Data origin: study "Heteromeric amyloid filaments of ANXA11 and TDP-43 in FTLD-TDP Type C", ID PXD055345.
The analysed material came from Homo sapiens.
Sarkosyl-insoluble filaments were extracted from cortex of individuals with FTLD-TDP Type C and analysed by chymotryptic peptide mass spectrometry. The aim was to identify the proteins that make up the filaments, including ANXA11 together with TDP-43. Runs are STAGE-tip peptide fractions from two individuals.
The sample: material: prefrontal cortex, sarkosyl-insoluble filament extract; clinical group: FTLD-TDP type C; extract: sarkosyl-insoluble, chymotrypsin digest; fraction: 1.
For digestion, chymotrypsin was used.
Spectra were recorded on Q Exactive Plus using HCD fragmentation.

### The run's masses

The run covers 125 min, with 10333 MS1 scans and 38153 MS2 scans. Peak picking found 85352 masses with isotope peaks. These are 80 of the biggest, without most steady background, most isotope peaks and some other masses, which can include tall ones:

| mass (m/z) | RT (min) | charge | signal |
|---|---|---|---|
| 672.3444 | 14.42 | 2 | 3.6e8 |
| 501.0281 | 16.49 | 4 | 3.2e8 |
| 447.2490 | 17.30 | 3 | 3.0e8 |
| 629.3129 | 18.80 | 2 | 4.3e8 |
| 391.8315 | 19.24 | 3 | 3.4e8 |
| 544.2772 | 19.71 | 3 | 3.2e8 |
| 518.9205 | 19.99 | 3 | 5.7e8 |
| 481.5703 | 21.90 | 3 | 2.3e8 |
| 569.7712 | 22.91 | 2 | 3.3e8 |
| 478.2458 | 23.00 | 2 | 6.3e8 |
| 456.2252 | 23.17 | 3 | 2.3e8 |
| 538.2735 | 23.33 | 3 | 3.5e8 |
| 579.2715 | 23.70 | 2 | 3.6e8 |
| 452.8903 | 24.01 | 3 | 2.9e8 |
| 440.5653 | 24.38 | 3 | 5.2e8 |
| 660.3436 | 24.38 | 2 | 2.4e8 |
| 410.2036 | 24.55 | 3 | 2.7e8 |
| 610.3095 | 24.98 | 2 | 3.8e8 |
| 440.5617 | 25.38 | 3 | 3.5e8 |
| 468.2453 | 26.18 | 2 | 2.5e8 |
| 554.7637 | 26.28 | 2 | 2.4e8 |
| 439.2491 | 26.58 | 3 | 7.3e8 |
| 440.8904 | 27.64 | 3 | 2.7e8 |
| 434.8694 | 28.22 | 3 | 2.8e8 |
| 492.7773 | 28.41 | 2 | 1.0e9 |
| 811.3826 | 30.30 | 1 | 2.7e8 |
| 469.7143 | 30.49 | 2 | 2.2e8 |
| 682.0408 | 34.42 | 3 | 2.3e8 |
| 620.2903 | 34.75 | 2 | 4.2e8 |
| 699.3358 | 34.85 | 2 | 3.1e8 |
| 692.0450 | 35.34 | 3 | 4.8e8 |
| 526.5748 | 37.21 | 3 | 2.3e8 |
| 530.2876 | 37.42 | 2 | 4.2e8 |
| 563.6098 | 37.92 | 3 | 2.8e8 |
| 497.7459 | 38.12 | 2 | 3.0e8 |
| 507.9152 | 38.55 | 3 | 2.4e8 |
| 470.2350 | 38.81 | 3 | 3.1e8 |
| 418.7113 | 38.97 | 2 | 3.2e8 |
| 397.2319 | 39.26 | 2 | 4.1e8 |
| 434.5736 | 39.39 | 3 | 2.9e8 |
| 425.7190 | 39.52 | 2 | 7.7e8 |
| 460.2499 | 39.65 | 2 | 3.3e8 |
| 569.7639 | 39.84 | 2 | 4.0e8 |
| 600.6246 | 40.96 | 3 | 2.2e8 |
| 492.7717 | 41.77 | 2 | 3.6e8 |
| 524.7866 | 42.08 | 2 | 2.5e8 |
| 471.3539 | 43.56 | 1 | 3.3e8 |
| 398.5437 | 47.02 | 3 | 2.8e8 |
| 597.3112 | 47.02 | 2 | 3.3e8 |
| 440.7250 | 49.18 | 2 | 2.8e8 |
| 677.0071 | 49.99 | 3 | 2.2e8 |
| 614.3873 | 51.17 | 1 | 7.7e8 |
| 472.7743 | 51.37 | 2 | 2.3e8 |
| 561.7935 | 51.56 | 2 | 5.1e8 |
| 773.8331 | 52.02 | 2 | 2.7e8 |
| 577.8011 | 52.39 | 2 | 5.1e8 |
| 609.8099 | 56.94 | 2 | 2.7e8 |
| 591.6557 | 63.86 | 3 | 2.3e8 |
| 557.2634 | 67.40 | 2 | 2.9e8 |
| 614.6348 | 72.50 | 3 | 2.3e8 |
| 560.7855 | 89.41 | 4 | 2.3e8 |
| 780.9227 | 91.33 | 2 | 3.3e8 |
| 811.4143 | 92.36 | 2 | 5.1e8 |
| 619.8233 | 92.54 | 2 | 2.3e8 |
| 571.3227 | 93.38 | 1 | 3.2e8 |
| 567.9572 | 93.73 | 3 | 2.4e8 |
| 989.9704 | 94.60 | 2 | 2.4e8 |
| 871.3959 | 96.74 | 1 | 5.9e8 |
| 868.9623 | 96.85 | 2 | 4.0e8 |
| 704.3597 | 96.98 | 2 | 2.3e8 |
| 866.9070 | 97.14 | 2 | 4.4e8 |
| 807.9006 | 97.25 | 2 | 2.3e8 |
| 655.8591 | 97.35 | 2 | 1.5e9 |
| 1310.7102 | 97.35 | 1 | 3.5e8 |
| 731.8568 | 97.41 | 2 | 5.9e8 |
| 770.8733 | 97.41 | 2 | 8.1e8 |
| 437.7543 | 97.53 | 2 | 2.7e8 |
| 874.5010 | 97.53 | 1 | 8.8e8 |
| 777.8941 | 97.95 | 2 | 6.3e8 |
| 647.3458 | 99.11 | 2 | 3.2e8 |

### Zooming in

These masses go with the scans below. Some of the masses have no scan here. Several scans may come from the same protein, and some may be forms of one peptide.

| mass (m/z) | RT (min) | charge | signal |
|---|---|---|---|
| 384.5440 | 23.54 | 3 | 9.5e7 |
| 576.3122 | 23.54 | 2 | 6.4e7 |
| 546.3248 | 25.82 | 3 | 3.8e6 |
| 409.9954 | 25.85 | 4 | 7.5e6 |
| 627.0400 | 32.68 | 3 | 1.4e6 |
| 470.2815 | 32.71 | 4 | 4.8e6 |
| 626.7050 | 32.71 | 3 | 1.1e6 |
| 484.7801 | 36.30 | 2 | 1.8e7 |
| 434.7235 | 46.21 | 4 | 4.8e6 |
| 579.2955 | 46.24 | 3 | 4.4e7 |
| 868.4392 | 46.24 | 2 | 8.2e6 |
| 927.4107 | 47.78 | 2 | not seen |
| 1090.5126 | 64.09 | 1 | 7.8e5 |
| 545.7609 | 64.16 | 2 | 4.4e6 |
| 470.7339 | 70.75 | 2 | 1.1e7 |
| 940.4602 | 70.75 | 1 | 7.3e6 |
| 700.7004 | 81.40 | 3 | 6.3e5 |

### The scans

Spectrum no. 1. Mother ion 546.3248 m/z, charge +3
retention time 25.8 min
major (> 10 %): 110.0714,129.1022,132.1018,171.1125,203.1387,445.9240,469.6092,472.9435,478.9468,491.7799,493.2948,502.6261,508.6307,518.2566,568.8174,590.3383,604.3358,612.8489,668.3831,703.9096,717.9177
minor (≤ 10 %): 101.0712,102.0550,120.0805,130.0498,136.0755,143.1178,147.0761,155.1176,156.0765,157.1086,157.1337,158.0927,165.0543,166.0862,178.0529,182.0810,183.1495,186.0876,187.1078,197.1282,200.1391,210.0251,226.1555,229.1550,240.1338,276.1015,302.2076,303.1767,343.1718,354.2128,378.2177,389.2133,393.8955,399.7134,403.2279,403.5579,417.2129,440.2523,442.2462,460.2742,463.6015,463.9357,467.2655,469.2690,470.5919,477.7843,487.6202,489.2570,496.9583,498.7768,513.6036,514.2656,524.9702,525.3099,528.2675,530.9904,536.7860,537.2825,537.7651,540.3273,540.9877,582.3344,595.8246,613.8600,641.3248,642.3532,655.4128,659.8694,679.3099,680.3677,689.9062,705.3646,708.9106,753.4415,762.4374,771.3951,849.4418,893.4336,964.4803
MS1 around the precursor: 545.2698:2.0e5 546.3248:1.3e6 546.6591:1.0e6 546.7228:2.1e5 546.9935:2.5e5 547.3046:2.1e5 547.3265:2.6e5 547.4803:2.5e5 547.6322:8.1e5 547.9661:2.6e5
Peak assignments: 132.10 -> y1+, 203.14 -> y2+, 302.21 -> y3+, 655.41 -> y7+, 343.17 -> b3+, 378.22 -> b7++, 442.25 -> b8++, 491.78 -> b9++, 568.82 -> b11++, 604.34 -> b12++, 668.38 -> b13++, 717.92 -> b14++, 753.44 -> b15++, 703.91 -> y14-NH3++, 595.82 -> b12-NH3++, 659.87 -> b13-NH3++, 708.91 -> b14-H2O++, 354.21 -> internal PGAK, 101.07 -> immonium Q, 102.06 -> immonium E
Leading candidate: RGEAGKRQVPGAKVAL
Confidence in the match: 99%
Not ruled out: none close
From: Sterol carrier protein 2 (SCP2, P22307)

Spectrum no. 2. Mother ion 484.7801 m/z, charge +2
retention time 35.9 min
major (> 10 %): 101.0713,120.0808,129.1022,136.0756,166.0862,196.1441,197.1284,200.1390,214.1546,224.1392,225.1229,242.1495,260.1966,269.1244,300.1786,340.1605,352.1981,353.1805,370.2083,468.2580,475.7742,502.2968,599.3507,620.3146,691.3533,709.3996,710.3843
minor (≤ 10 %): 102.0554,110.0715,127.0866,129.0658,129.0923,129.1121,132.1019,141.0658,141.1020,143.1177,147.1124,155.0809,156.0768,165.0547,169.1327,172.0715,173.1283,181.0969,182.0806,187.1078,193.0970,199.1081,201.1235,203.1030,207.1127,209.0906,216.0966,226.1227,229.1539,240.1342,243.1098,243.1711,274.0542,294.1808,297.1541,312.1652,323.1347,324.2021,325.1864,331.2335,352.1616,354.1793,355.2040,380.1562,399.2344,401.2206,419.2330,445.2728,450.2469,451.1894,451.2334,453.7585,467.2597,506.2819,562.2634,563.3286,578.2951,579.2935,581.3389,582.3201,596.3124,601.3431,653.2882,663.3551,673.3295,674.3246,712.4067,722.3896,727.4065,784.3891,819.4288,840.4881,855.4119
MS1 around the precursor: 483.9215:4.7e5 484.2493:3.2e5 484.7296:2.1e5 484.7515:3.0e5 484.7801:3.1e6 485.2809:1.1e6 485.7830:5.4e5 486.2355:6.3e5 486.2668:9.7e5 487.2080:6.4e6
Peak assignments: 132.10 -> y1+, 260.20 -> y2+, 331.23 -> y3+, 445.27 -> y4+, 502.30 -> y5+, 599.35 -> y6+, 300.18 -> y6++, 727.41 -> y7+, 840.49 -> y8+, 242.15 -> b2+, 370.21 -> b3+, 467.26 -> b4+, 419.23 -> b8++, 243.17 -> y2-NH3+, 582.32 -> y6-NH3+, 710.38 -> y7-NH3+, 224.14 -> b2-H2O+, 225.12 -> b2-NH3+, 352.20 -> b3-H2O+, 353.18 -> b3-NH3+, 620.31 -> b6-H2O+, 691.35 -> b7-H2O+, 101.07 -> a1+, 214.15 -> a2+, 475.77 -> prec-H2O++, 127.09 -> internal PG-CO, 155.08 -> internal PG, 172.07 -> internal GN, 200.14 -> internal AK, 243.11 -> internal GNA, 269.12 -> internal PGN, 340.16 -> internal PGNA, 468.26 -> internal PGNAK
Leading candidate: QLQPGNAKL
Confidence in the match: 99%
Not ruled out: none close
From: Sterol carrier protein 2 (SCP2, P22307)

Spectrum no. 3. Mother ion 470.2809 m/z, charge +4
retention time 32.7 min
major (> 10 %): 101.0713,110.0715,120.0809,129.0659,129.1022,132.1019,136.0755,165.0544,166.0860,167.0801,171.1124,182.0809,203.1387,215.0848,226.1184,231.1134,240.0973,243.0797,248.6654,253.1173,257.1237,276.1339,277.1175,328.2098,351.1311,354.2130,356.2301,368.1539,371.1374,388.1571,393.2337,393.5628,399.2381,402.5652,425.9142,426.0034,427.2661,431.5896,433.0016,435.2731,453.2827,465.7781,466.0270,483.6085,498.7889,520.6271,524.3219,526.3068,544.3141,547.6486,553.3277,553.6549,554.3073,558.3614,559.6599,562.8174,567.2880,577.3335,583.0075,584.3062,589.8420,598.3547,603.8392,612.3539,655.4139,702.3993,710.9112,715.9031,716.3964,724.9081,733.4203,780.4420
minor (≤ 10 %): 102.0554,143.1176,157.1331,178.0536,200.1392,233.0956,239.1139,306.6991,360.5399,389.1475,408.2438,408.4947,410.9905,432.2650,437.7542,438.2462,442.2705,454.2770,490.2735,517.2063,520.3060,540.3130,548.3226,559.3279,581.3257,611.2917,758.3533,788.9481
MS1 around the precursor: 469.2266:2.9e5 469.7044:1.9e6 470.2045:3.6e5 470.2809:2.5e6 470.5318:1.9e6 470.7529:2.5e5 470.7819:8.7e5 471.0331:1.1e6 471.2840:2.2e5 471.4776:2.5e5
Relative to scan 1, this peptide measures about 241.14 Da heavier. Recurring here: that scan's y1+, y2+ and y7+. Moved by the same mass, divided by the ion's charge: that scan's b7++ to 498.79 (b9++ here), b8++ to 562.82 (b10++ here), b9++ to 612.35 (b11++ here), b12++ to 724.91 (b14++ here), b13++ to 788.95 (b15++ here).
Peak assignments: 132.10 -> y1+, 203.14 -> y2+, 558.36 -> y6+, 655.41 -> y7+, 328.21 -> y7++, 498.79 -> b9++, 562.82 -> b10++, 612.35 -> b11++, 724.91 -> b14++, 483.61 -> b14+++, 788.95 -> b15++, 526.31 -> b15+++, 559.33 -> b16+++, 583.01 -> b17+++, 438.25 -> b4-NH3+, 567.29 -> b5-NH3+, 490.27 -> b9-NH3++, 554.31 -> b10-NH3++, 603.84 -> b11-NH3++, 715.90 -> b14-H2O++, 716.40 -> b14-NH3++, 780.44 -> b15-NH3++, 101.07 -> a1+, 465.78 -> prec-H2O++++, 466.03 -> prec-NH3++++, 226.12 -> internal PGA, 354.21 -> internal PGAK, 356.23 -> internal GAKV, 453.28 -> internal PGAKV, 524.32 -> internal PGAKVA, 102.06 -> immonium E, 559.66 -> b16+++ isotope
Leading candidate: QLRGEAGKRQVPGAKVAL
Confidence in the match: 99%
Not ruled out: none close
From: Sterol carrier protein 2 (SCP2, P22307)

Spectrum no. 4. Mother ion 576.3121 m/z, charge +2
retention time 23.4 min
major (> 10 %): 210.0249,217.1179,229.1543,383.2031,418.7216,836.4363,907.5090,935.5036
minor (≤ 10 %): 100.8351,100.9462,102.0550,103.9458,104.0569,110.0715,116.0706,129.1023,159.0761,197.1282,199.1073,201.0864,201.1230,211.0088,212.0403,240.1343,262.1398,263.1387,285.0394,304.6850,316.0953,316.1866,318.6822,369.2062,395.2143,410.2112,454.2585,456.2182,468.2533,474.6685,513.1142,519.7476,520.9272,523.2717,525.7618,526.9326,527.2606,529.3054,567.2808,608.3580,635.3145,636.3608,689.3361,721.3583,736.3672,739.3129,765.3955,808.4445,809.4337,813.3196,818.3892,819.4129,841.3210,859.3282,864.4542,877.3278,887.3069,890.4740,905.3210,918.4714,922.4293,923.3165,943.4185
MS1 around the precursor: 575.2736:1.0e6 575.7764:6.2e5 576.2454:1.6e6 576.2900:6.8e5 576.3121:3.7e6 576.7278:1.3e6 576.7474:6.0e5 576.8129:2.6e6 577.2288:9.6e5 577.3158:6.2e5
Peak assignments: 217.12 -> y2+, 316.19 -> y3+, 395.21 -> b3+, 523.27 -> b4+, 636.36 -> b5+, 318.68 -> b5++, 765.40 -> b6+, 383.20 -> b6++, 836.44 -> b7+, 418.72 -> b7++, 935.50 -> b8+, 468.25 -> b8++, 102.06 -> y1-H2O+, 199.11 -> y2-H2O+, 819.41 -> b7-NH3+, 410.21 -> b7-NH3++, 918.47 -> b8-NH3+, 608.36 -> a5+, 808.44 -> a7+, 907.51 -> a8+, 197.13 -> internal VP, 201.09 -> internal EA, 110.07 -> immonium H
Leading candidate: RTHQIEAVPT
Confidence in the match: 99%
Not ruled out: none close
From: Sterol carrier protein 2 (SCP2, P22307)

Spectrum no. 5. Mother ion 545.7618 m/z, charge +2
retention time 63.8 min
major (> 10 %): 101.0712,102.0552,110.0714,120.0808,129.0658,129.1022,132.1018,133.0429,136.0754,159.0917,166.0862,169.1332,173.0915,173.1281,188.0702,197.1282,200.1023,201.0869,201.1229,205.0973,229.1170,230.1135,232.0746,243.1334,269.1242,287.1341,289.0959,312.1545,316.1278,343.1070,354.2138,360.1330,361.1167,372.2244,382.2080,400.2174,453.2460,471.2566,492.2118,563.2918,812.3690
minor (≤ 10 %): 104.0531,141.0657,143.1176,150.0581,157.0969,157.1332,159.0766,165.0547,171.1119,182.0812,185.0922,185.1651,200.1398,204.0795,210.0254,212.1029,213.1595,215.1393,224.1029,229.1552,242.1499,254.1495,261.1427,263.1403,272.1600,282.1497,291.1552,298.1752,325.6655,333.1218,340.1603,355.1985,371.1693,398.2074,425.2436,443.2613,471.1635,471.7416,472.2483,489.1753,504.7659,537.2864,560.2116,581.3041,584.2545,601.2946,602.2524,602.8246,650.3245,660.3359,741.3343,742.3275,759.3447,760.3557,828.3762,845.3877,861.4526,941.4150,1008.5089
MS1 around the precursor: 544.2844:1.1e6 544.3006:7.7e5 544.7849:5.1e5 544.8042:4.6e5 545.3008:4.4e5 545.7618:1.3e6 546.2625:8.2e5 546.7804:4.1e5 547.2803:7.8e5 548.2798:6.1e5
Peak assignments: 132.10 -> y1+, 261.14 -> y2+, 492.21 -> y4+, 129.07 -> b2+, 230.11 -> b3+, 287.13 -> b4+, 400.22 -> b5+, 471.26 -> b6+, 759.34 -> b8+, 243.13 -> y2-H2O+, 212.10 -> b3-H2O+, 269.12 -> b4-H2O+, 382.21 -> b5-H2O+, 453.25 -> b6-H2O+, 581.30 -> b7-H2O+, 741.33 -> b8-H2O+, 812.37 -> b9-H2O+, 941.42 -> b10-H2O+, 101.07 -> a2+, 372.22 -> a5+, 443.26 -> a6+, 242.15 -> internal GLA, 254.15 -> internal TGL-H2O, 272.16 -> internal TGL, 343.11 -> internal C[+57.0215]AE-H2O, 360.13 -> internal AQC[+57.0215], 361.12 -> internal C[+57.0215]AE, 489.18 -> internal QC[+57.0215]AE, 102.06 -> immonium E, 133.04 -> immonium C(cam)
Leading candidate: GATGLAQC[+57.0215]AEL
Confidence in the match: 99%
Not ruled out: none close
From: Sterol carrier protein 2 (SCP2, P22307)

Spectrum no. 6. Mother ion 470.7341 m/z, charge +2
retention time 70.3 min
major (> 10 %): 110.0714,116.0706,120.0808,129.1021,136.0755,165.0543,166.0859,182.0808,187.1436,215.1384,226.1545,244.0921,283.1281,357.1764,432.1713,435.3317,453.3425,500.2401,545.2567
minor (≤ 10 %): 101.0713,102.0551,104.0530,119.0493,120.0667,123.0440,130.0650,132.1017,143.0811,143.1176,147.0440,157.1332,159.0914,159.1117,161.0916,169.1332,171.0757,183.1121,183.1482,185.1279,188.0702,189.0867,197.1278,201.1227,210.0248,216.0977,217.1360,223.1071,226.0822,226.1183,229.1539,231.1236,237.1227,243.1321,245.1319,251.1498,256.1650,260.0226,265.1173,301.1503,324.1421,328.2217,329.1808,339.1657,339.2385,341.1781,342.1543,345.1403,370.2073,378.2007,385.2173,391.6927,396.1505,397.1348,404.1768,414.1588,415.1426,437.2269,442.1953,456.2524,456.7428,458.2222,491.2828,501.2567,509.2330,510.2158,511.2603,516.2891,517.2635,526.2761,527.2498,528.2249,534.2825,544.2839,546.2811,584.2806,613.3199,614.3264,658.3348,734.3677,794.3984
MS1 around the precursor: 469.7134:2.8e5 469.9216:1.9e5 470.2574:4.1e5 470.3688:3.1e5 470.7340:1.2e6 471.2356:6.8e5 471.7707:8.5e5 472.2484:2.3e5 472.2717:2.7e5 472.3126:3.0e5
Peak assignments: 182.08 -> y1+, 283.13 -> y2+, 189.09 -> b2+, 432.17 -> b4+, 545.26 -> b5+, 658.33 -> b6+, 265.12 -> y2-H2O+, 378.20 -> y3-H2O+, 491.28 -> y4-H2O+, 734.37 -> y6-H2O+, 171.08 -> b2-H2O+, 414.16 -> b4-H2O+, 415.14 -> b4-NH3+, 527.25 -> b5-H2O+, 528.22 -> b5-NH3+, 161.09 -> a2+, 404.18 -> a4+, 517.26 -> a5+, 328.22 -> internal LLT, 339.17 -> internal NEL-H2O, 345.14 -> internal TNE, 357.18 -> internal NEL, 458.22 -> internal TNEL, 102.06 -> immonium E, 136.08 -> immonium Y
Leading candidate: STNELLTY
Confidence in the match: 90%
Not ruled out: none close
From: Sterol carrier protein 2 (SCP2, P22307)

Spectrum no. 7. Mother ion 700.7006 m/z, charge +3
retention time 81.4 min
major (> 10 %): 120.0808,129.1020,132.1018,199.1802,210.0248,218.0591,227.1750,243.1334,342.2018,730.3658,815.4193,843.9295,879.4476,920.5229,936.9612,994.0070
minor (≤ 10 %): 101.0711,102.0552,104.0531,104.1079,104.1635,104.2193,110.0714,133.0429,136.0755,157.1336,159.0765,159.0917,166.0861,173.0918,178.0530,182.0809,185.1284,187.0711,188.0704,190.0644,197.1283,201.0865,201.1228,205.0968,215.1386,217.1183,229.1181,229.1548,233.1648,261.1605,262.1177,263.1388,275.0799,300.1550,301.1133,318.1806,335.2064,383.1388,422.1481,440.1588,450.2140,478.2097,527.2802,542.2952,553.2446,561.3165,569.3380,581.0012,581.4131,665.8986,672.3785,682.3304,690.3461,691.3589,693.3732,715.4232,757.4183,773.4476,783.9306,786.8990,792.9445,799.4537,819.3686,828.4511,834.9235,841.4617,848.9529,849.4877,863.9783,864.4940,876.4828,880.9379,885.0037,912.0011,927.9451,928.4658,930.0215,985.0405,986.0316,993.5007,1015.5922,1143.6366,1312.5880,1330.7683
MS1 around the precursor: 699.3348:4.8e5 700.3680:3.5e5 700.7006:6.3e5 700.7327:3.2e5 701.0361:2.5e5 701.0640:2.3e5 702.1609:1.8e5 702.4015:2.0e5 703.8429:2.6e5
Peak assignments: none made
Leading candidate: unknown

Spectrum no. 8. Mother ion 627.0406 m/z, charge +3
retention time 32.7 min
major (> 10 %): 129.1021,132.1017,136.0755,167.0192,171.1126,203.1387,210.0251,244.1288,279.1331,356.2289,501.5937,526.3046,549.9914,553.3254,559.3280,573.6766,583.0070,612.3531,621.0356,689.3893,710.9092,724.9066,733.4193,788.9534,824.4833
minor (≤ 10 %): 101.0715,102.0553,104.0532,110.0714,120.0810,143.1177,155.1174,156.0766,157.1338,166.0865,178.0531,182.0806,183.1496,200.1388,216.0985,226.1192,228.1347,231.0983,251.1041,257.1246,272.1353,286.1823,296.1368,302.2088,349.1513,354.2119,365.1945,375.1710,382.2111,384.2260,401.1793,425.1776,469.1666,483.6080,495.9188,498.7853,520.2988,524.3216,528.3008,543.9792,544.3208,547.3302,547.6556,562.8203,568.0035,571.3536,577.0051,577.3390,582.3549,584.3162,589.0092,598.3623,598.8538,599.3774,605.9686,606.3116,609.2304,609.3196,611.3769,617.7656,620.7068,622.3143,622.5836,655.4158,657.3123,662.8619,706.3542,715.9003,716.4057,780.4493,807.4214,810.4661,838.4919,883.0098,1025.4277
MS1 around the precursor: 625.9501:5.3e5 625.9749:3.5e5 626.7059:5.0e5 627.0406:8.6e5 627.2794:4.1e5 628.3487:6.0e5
Peak assignments: 132.10 -> y1+, 203.14 -> y2+, 302.21 -> y3+, 655.42 -> y7+, 584.32 -> b5+, 498.79 -> b9++, 562.82 -> b10++, 612.35 -> b11++, 689.39 -> b13++, 724.91 -> b14++, 788.95 -> b15++, 838.49 -> b16++, 810.47 -> y16-NH3++, 715.90 -> b14-H2O++, 716.41 -> b14-NH3++, 780.45 -> b15-NH3++, 101.07 -> a1+, 620.71 -> prec-H2O+++, 621.04 -> prec-NH3+++, 226.12 -> internal PGA, 354.21 -> internal PGAK, 356.23 -> internal GAKV, 382.21 -> internal QVPG, 524.32 -> internal PGAKVA, 102.06 -> immonium E
Leading candidate: QLRGEAGKRQVPGAKVAL with an M+1 precursor
Confidence in the match: 99%
Not ruled out: none close
From: Sterol carrier protein 2 (SCP2, P22307)

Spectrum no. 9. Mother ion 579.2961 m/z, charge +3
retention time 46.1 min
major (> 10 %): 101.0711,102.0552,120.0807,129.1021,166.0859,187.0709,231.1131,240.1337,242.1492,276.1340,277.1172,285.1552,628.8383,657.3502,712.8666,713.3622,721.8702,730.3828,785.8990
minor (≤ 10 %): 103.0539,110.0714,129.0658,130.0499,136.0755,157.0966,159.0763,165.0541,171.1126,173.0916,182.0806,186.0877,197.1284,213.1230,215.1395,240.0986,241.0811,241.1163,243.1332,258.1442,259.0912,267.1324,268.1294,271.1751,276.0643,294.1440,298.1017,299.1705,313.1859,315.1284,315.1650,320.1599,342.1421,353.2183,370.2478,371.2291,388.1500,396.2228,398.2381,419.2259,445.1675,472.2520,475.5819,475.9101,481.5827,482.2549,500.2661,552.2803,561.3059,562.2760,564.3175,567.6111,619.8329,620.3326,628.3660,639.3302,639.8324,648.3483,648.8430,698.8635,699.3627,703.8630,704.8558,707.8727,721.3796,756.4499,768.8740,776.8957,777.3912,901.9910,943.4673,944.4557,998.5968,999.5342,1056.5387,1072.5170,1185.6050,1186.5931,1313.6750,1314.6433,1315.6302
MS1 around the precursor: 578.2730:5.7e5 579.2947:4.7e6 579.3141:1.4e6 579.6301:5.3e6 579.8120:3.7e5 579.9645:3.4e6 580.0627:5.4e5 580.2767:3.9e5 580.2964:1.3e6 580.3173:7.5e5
Peak assignments: 166.09 -> y1+, 294.14 -> y2+, 258.14 -> b2+, 371.23 -> b3+, 500.27 -> b4+, 628.37 -> b5+, 564.32 -> b9++, 628.84 -> b10++, 657.35 -> b11++, 721.87 -> b12++, 785.90 -> b13++, 276.13 -> y2-H2O+, 277.12 -> y2-NH3+, 240.13 -> b2-H2O+, 241.12 -> b2-NH3+, 353.22 -> b3-H2O+, 482.25 -> b4-H2O+, 619.83 -> b10-H2O++, 648.35 -> b11-H2O++, 712.87 -> b12-H2O++, 713.36 -> b12-NH3++, 776.90 -> b13-H2O++, 777.39 -> b13-NH3++, 159.08 -> internal EG-CO, 187.07 -> internal EG, 215.14 -> internal EI-CO, 241.08 -> internal EE-H2O, 243.13 -> internal EI, 259.09 -> internal EE, 315.13 -> internal GEQ, 101.07 -> immonium Q, 102.06 -> immonium E, 120.08 -> immonium F, 620.33 -> b10-H2O++ isotope
Leading candidate: KEIEKKLEEEGEQF
Confidence in the match: 99%
Not ruled out: none close
From: Sterol carrier protein 2 (SCP2, P22307)

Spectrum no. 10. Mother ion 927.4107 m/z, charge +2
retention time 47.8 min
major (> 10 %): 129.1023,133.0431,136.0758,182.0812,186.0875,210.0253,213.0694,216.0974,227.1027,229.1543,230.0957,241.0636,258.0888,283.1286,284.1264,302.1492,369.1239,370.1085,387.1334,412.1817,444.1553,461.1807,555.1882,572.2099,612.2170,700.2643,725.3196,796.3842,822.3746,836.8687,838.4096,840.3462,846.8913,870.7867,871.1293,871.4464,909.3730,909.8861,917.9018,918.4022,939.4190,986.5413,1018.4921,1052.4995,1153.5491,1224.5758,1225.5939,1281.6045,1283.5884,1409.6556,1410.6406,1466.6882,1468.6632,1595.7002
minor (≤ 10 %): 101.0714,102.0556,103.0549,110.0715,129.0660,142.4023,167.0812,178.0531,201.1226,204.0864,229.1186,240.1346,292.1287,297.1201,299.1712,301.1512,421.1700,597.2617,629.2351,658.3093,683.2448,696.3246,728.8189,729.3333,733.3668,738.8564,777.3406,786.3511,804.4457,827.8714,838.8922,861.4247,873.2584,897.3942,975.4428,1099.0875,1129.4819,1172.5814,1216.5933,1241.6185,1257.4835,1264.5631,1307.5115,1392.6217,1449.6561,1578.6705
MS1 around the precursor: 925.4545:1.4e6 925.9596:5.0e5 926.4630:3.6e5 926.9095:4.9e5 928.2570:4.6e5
Peak assignments: 182.08 -> y1+, 283.13 -> y2+, 725.32 -> y6+, 840.35 -> y7+, 939.42 -> y8+, 1052.50 -> y9+, 1153.55 -> y10+, 1224.58 -> y11+, 1281.60 -> y12+, 1409.66 -> y13+, 1466.69 -> y14+, 1595.70 -> y15+, 846.89 -> y16++, 258.09 -> b2+, 387.13 -> b3+, 444.16 -> b4+, 572.21 -> b5+, 629.24 -> b6+, 700.26 -> b7+, 728.82 -> b14++, 1264.56 -> y12-NH3+, 1392.62 -> y13-NH3+, 696.32 -> y13-H2O++, 1449.66 -> y14-NH3+, 369.12 -> b3-H2O+, 555.19 -> b5-NH3+, 612.22 -> b6-NH3+, 683.24 -> b7-NH3+, 777.34 -> b15-NH3++, 827.87 -> b16-NH3++, 133.04 -> a1+, 230.10 -> a2+, 917.90 -> prec-H2O++, 918.40 -> prec-NH3++, 129.07 -> internal GA, 186.09 -> internal GQ, 216.10 -> internal NT, 227.10 -> internal PE, 412.18 -> internal PEGQ, 101.07 -> immonium Q, 102.06 -> immonium E, 136.08 -> immonium Y
Leading candidate: C[+57.0215]PEGQGATLVDRGDNTY with an M+1 precursor
Confidence in the match: 99%
Not ruled out: none close
From: Sterol carrier protein 2 (SCP2, P22307)

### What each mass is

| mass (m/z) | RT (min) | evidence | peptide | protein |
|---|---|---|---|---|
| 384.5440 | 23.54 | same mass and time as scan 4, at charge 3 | RTHQIEAVPT | SCP2 |
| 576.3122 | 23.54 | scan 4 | RTHQIEAVPT | SCP2 |
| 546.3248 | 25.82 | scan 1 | RGEAGKRQVPGAKVAL | SCP2 |
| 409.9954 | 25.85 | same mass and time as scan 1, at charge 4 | RGEAGKRQVPGAKVAL | SCP2 |
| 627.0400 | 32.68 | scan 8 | QLRGEAGKRQVPGAKVAL with an M+1 precursor | SCP2 |
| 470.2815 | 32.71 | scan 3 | QLRGEAGKRQVPGAKVAL | SCP2 |
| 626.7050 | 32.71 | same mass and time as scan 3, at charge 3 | QLRGEAGKRQVPGAKVAL | SCP2 |
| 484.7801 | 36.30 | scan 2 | QLQPGNAKL | SCP2 |
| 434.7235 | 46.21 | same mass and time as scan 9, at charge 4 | KEIEKKLEEEGEQF | SCP2 |
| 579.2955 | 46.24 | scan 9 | KEIEKKLEEEGEQF | SCP2 |
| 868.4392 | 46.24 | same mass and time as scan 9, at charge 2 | KEIEKKLEEEGEQF | SCP2 |
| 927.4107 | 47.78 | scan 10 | C[+57.0215]PEGQGATLVDRGDNTY with an M+1 precursor | SCP2 |
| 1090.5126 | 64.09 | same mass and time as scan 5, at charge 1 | GATGLAQC[+57.0215]AEL | SCP2 |
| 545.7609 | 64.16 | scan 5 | GATGLAQC[+57.0215]AEL | SCP2 |
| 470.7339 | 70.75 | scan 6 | STNELLTY | SCP2 |
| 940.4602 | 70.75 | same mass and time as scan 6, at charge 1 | STNELLTY | SCP2 |
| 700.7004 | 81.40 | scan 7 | no label | - |

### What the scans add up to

- Scans 1, 2, 3, 4, 5, 6, 8, 9 and 10: 8 peptides of Sterol carrier protein 2 (SCP2, P22307). These scans cover residues 309-316, 322-338, 358-368, 371-388, 415-424, 438-451 and 539-547 of its 547 residues.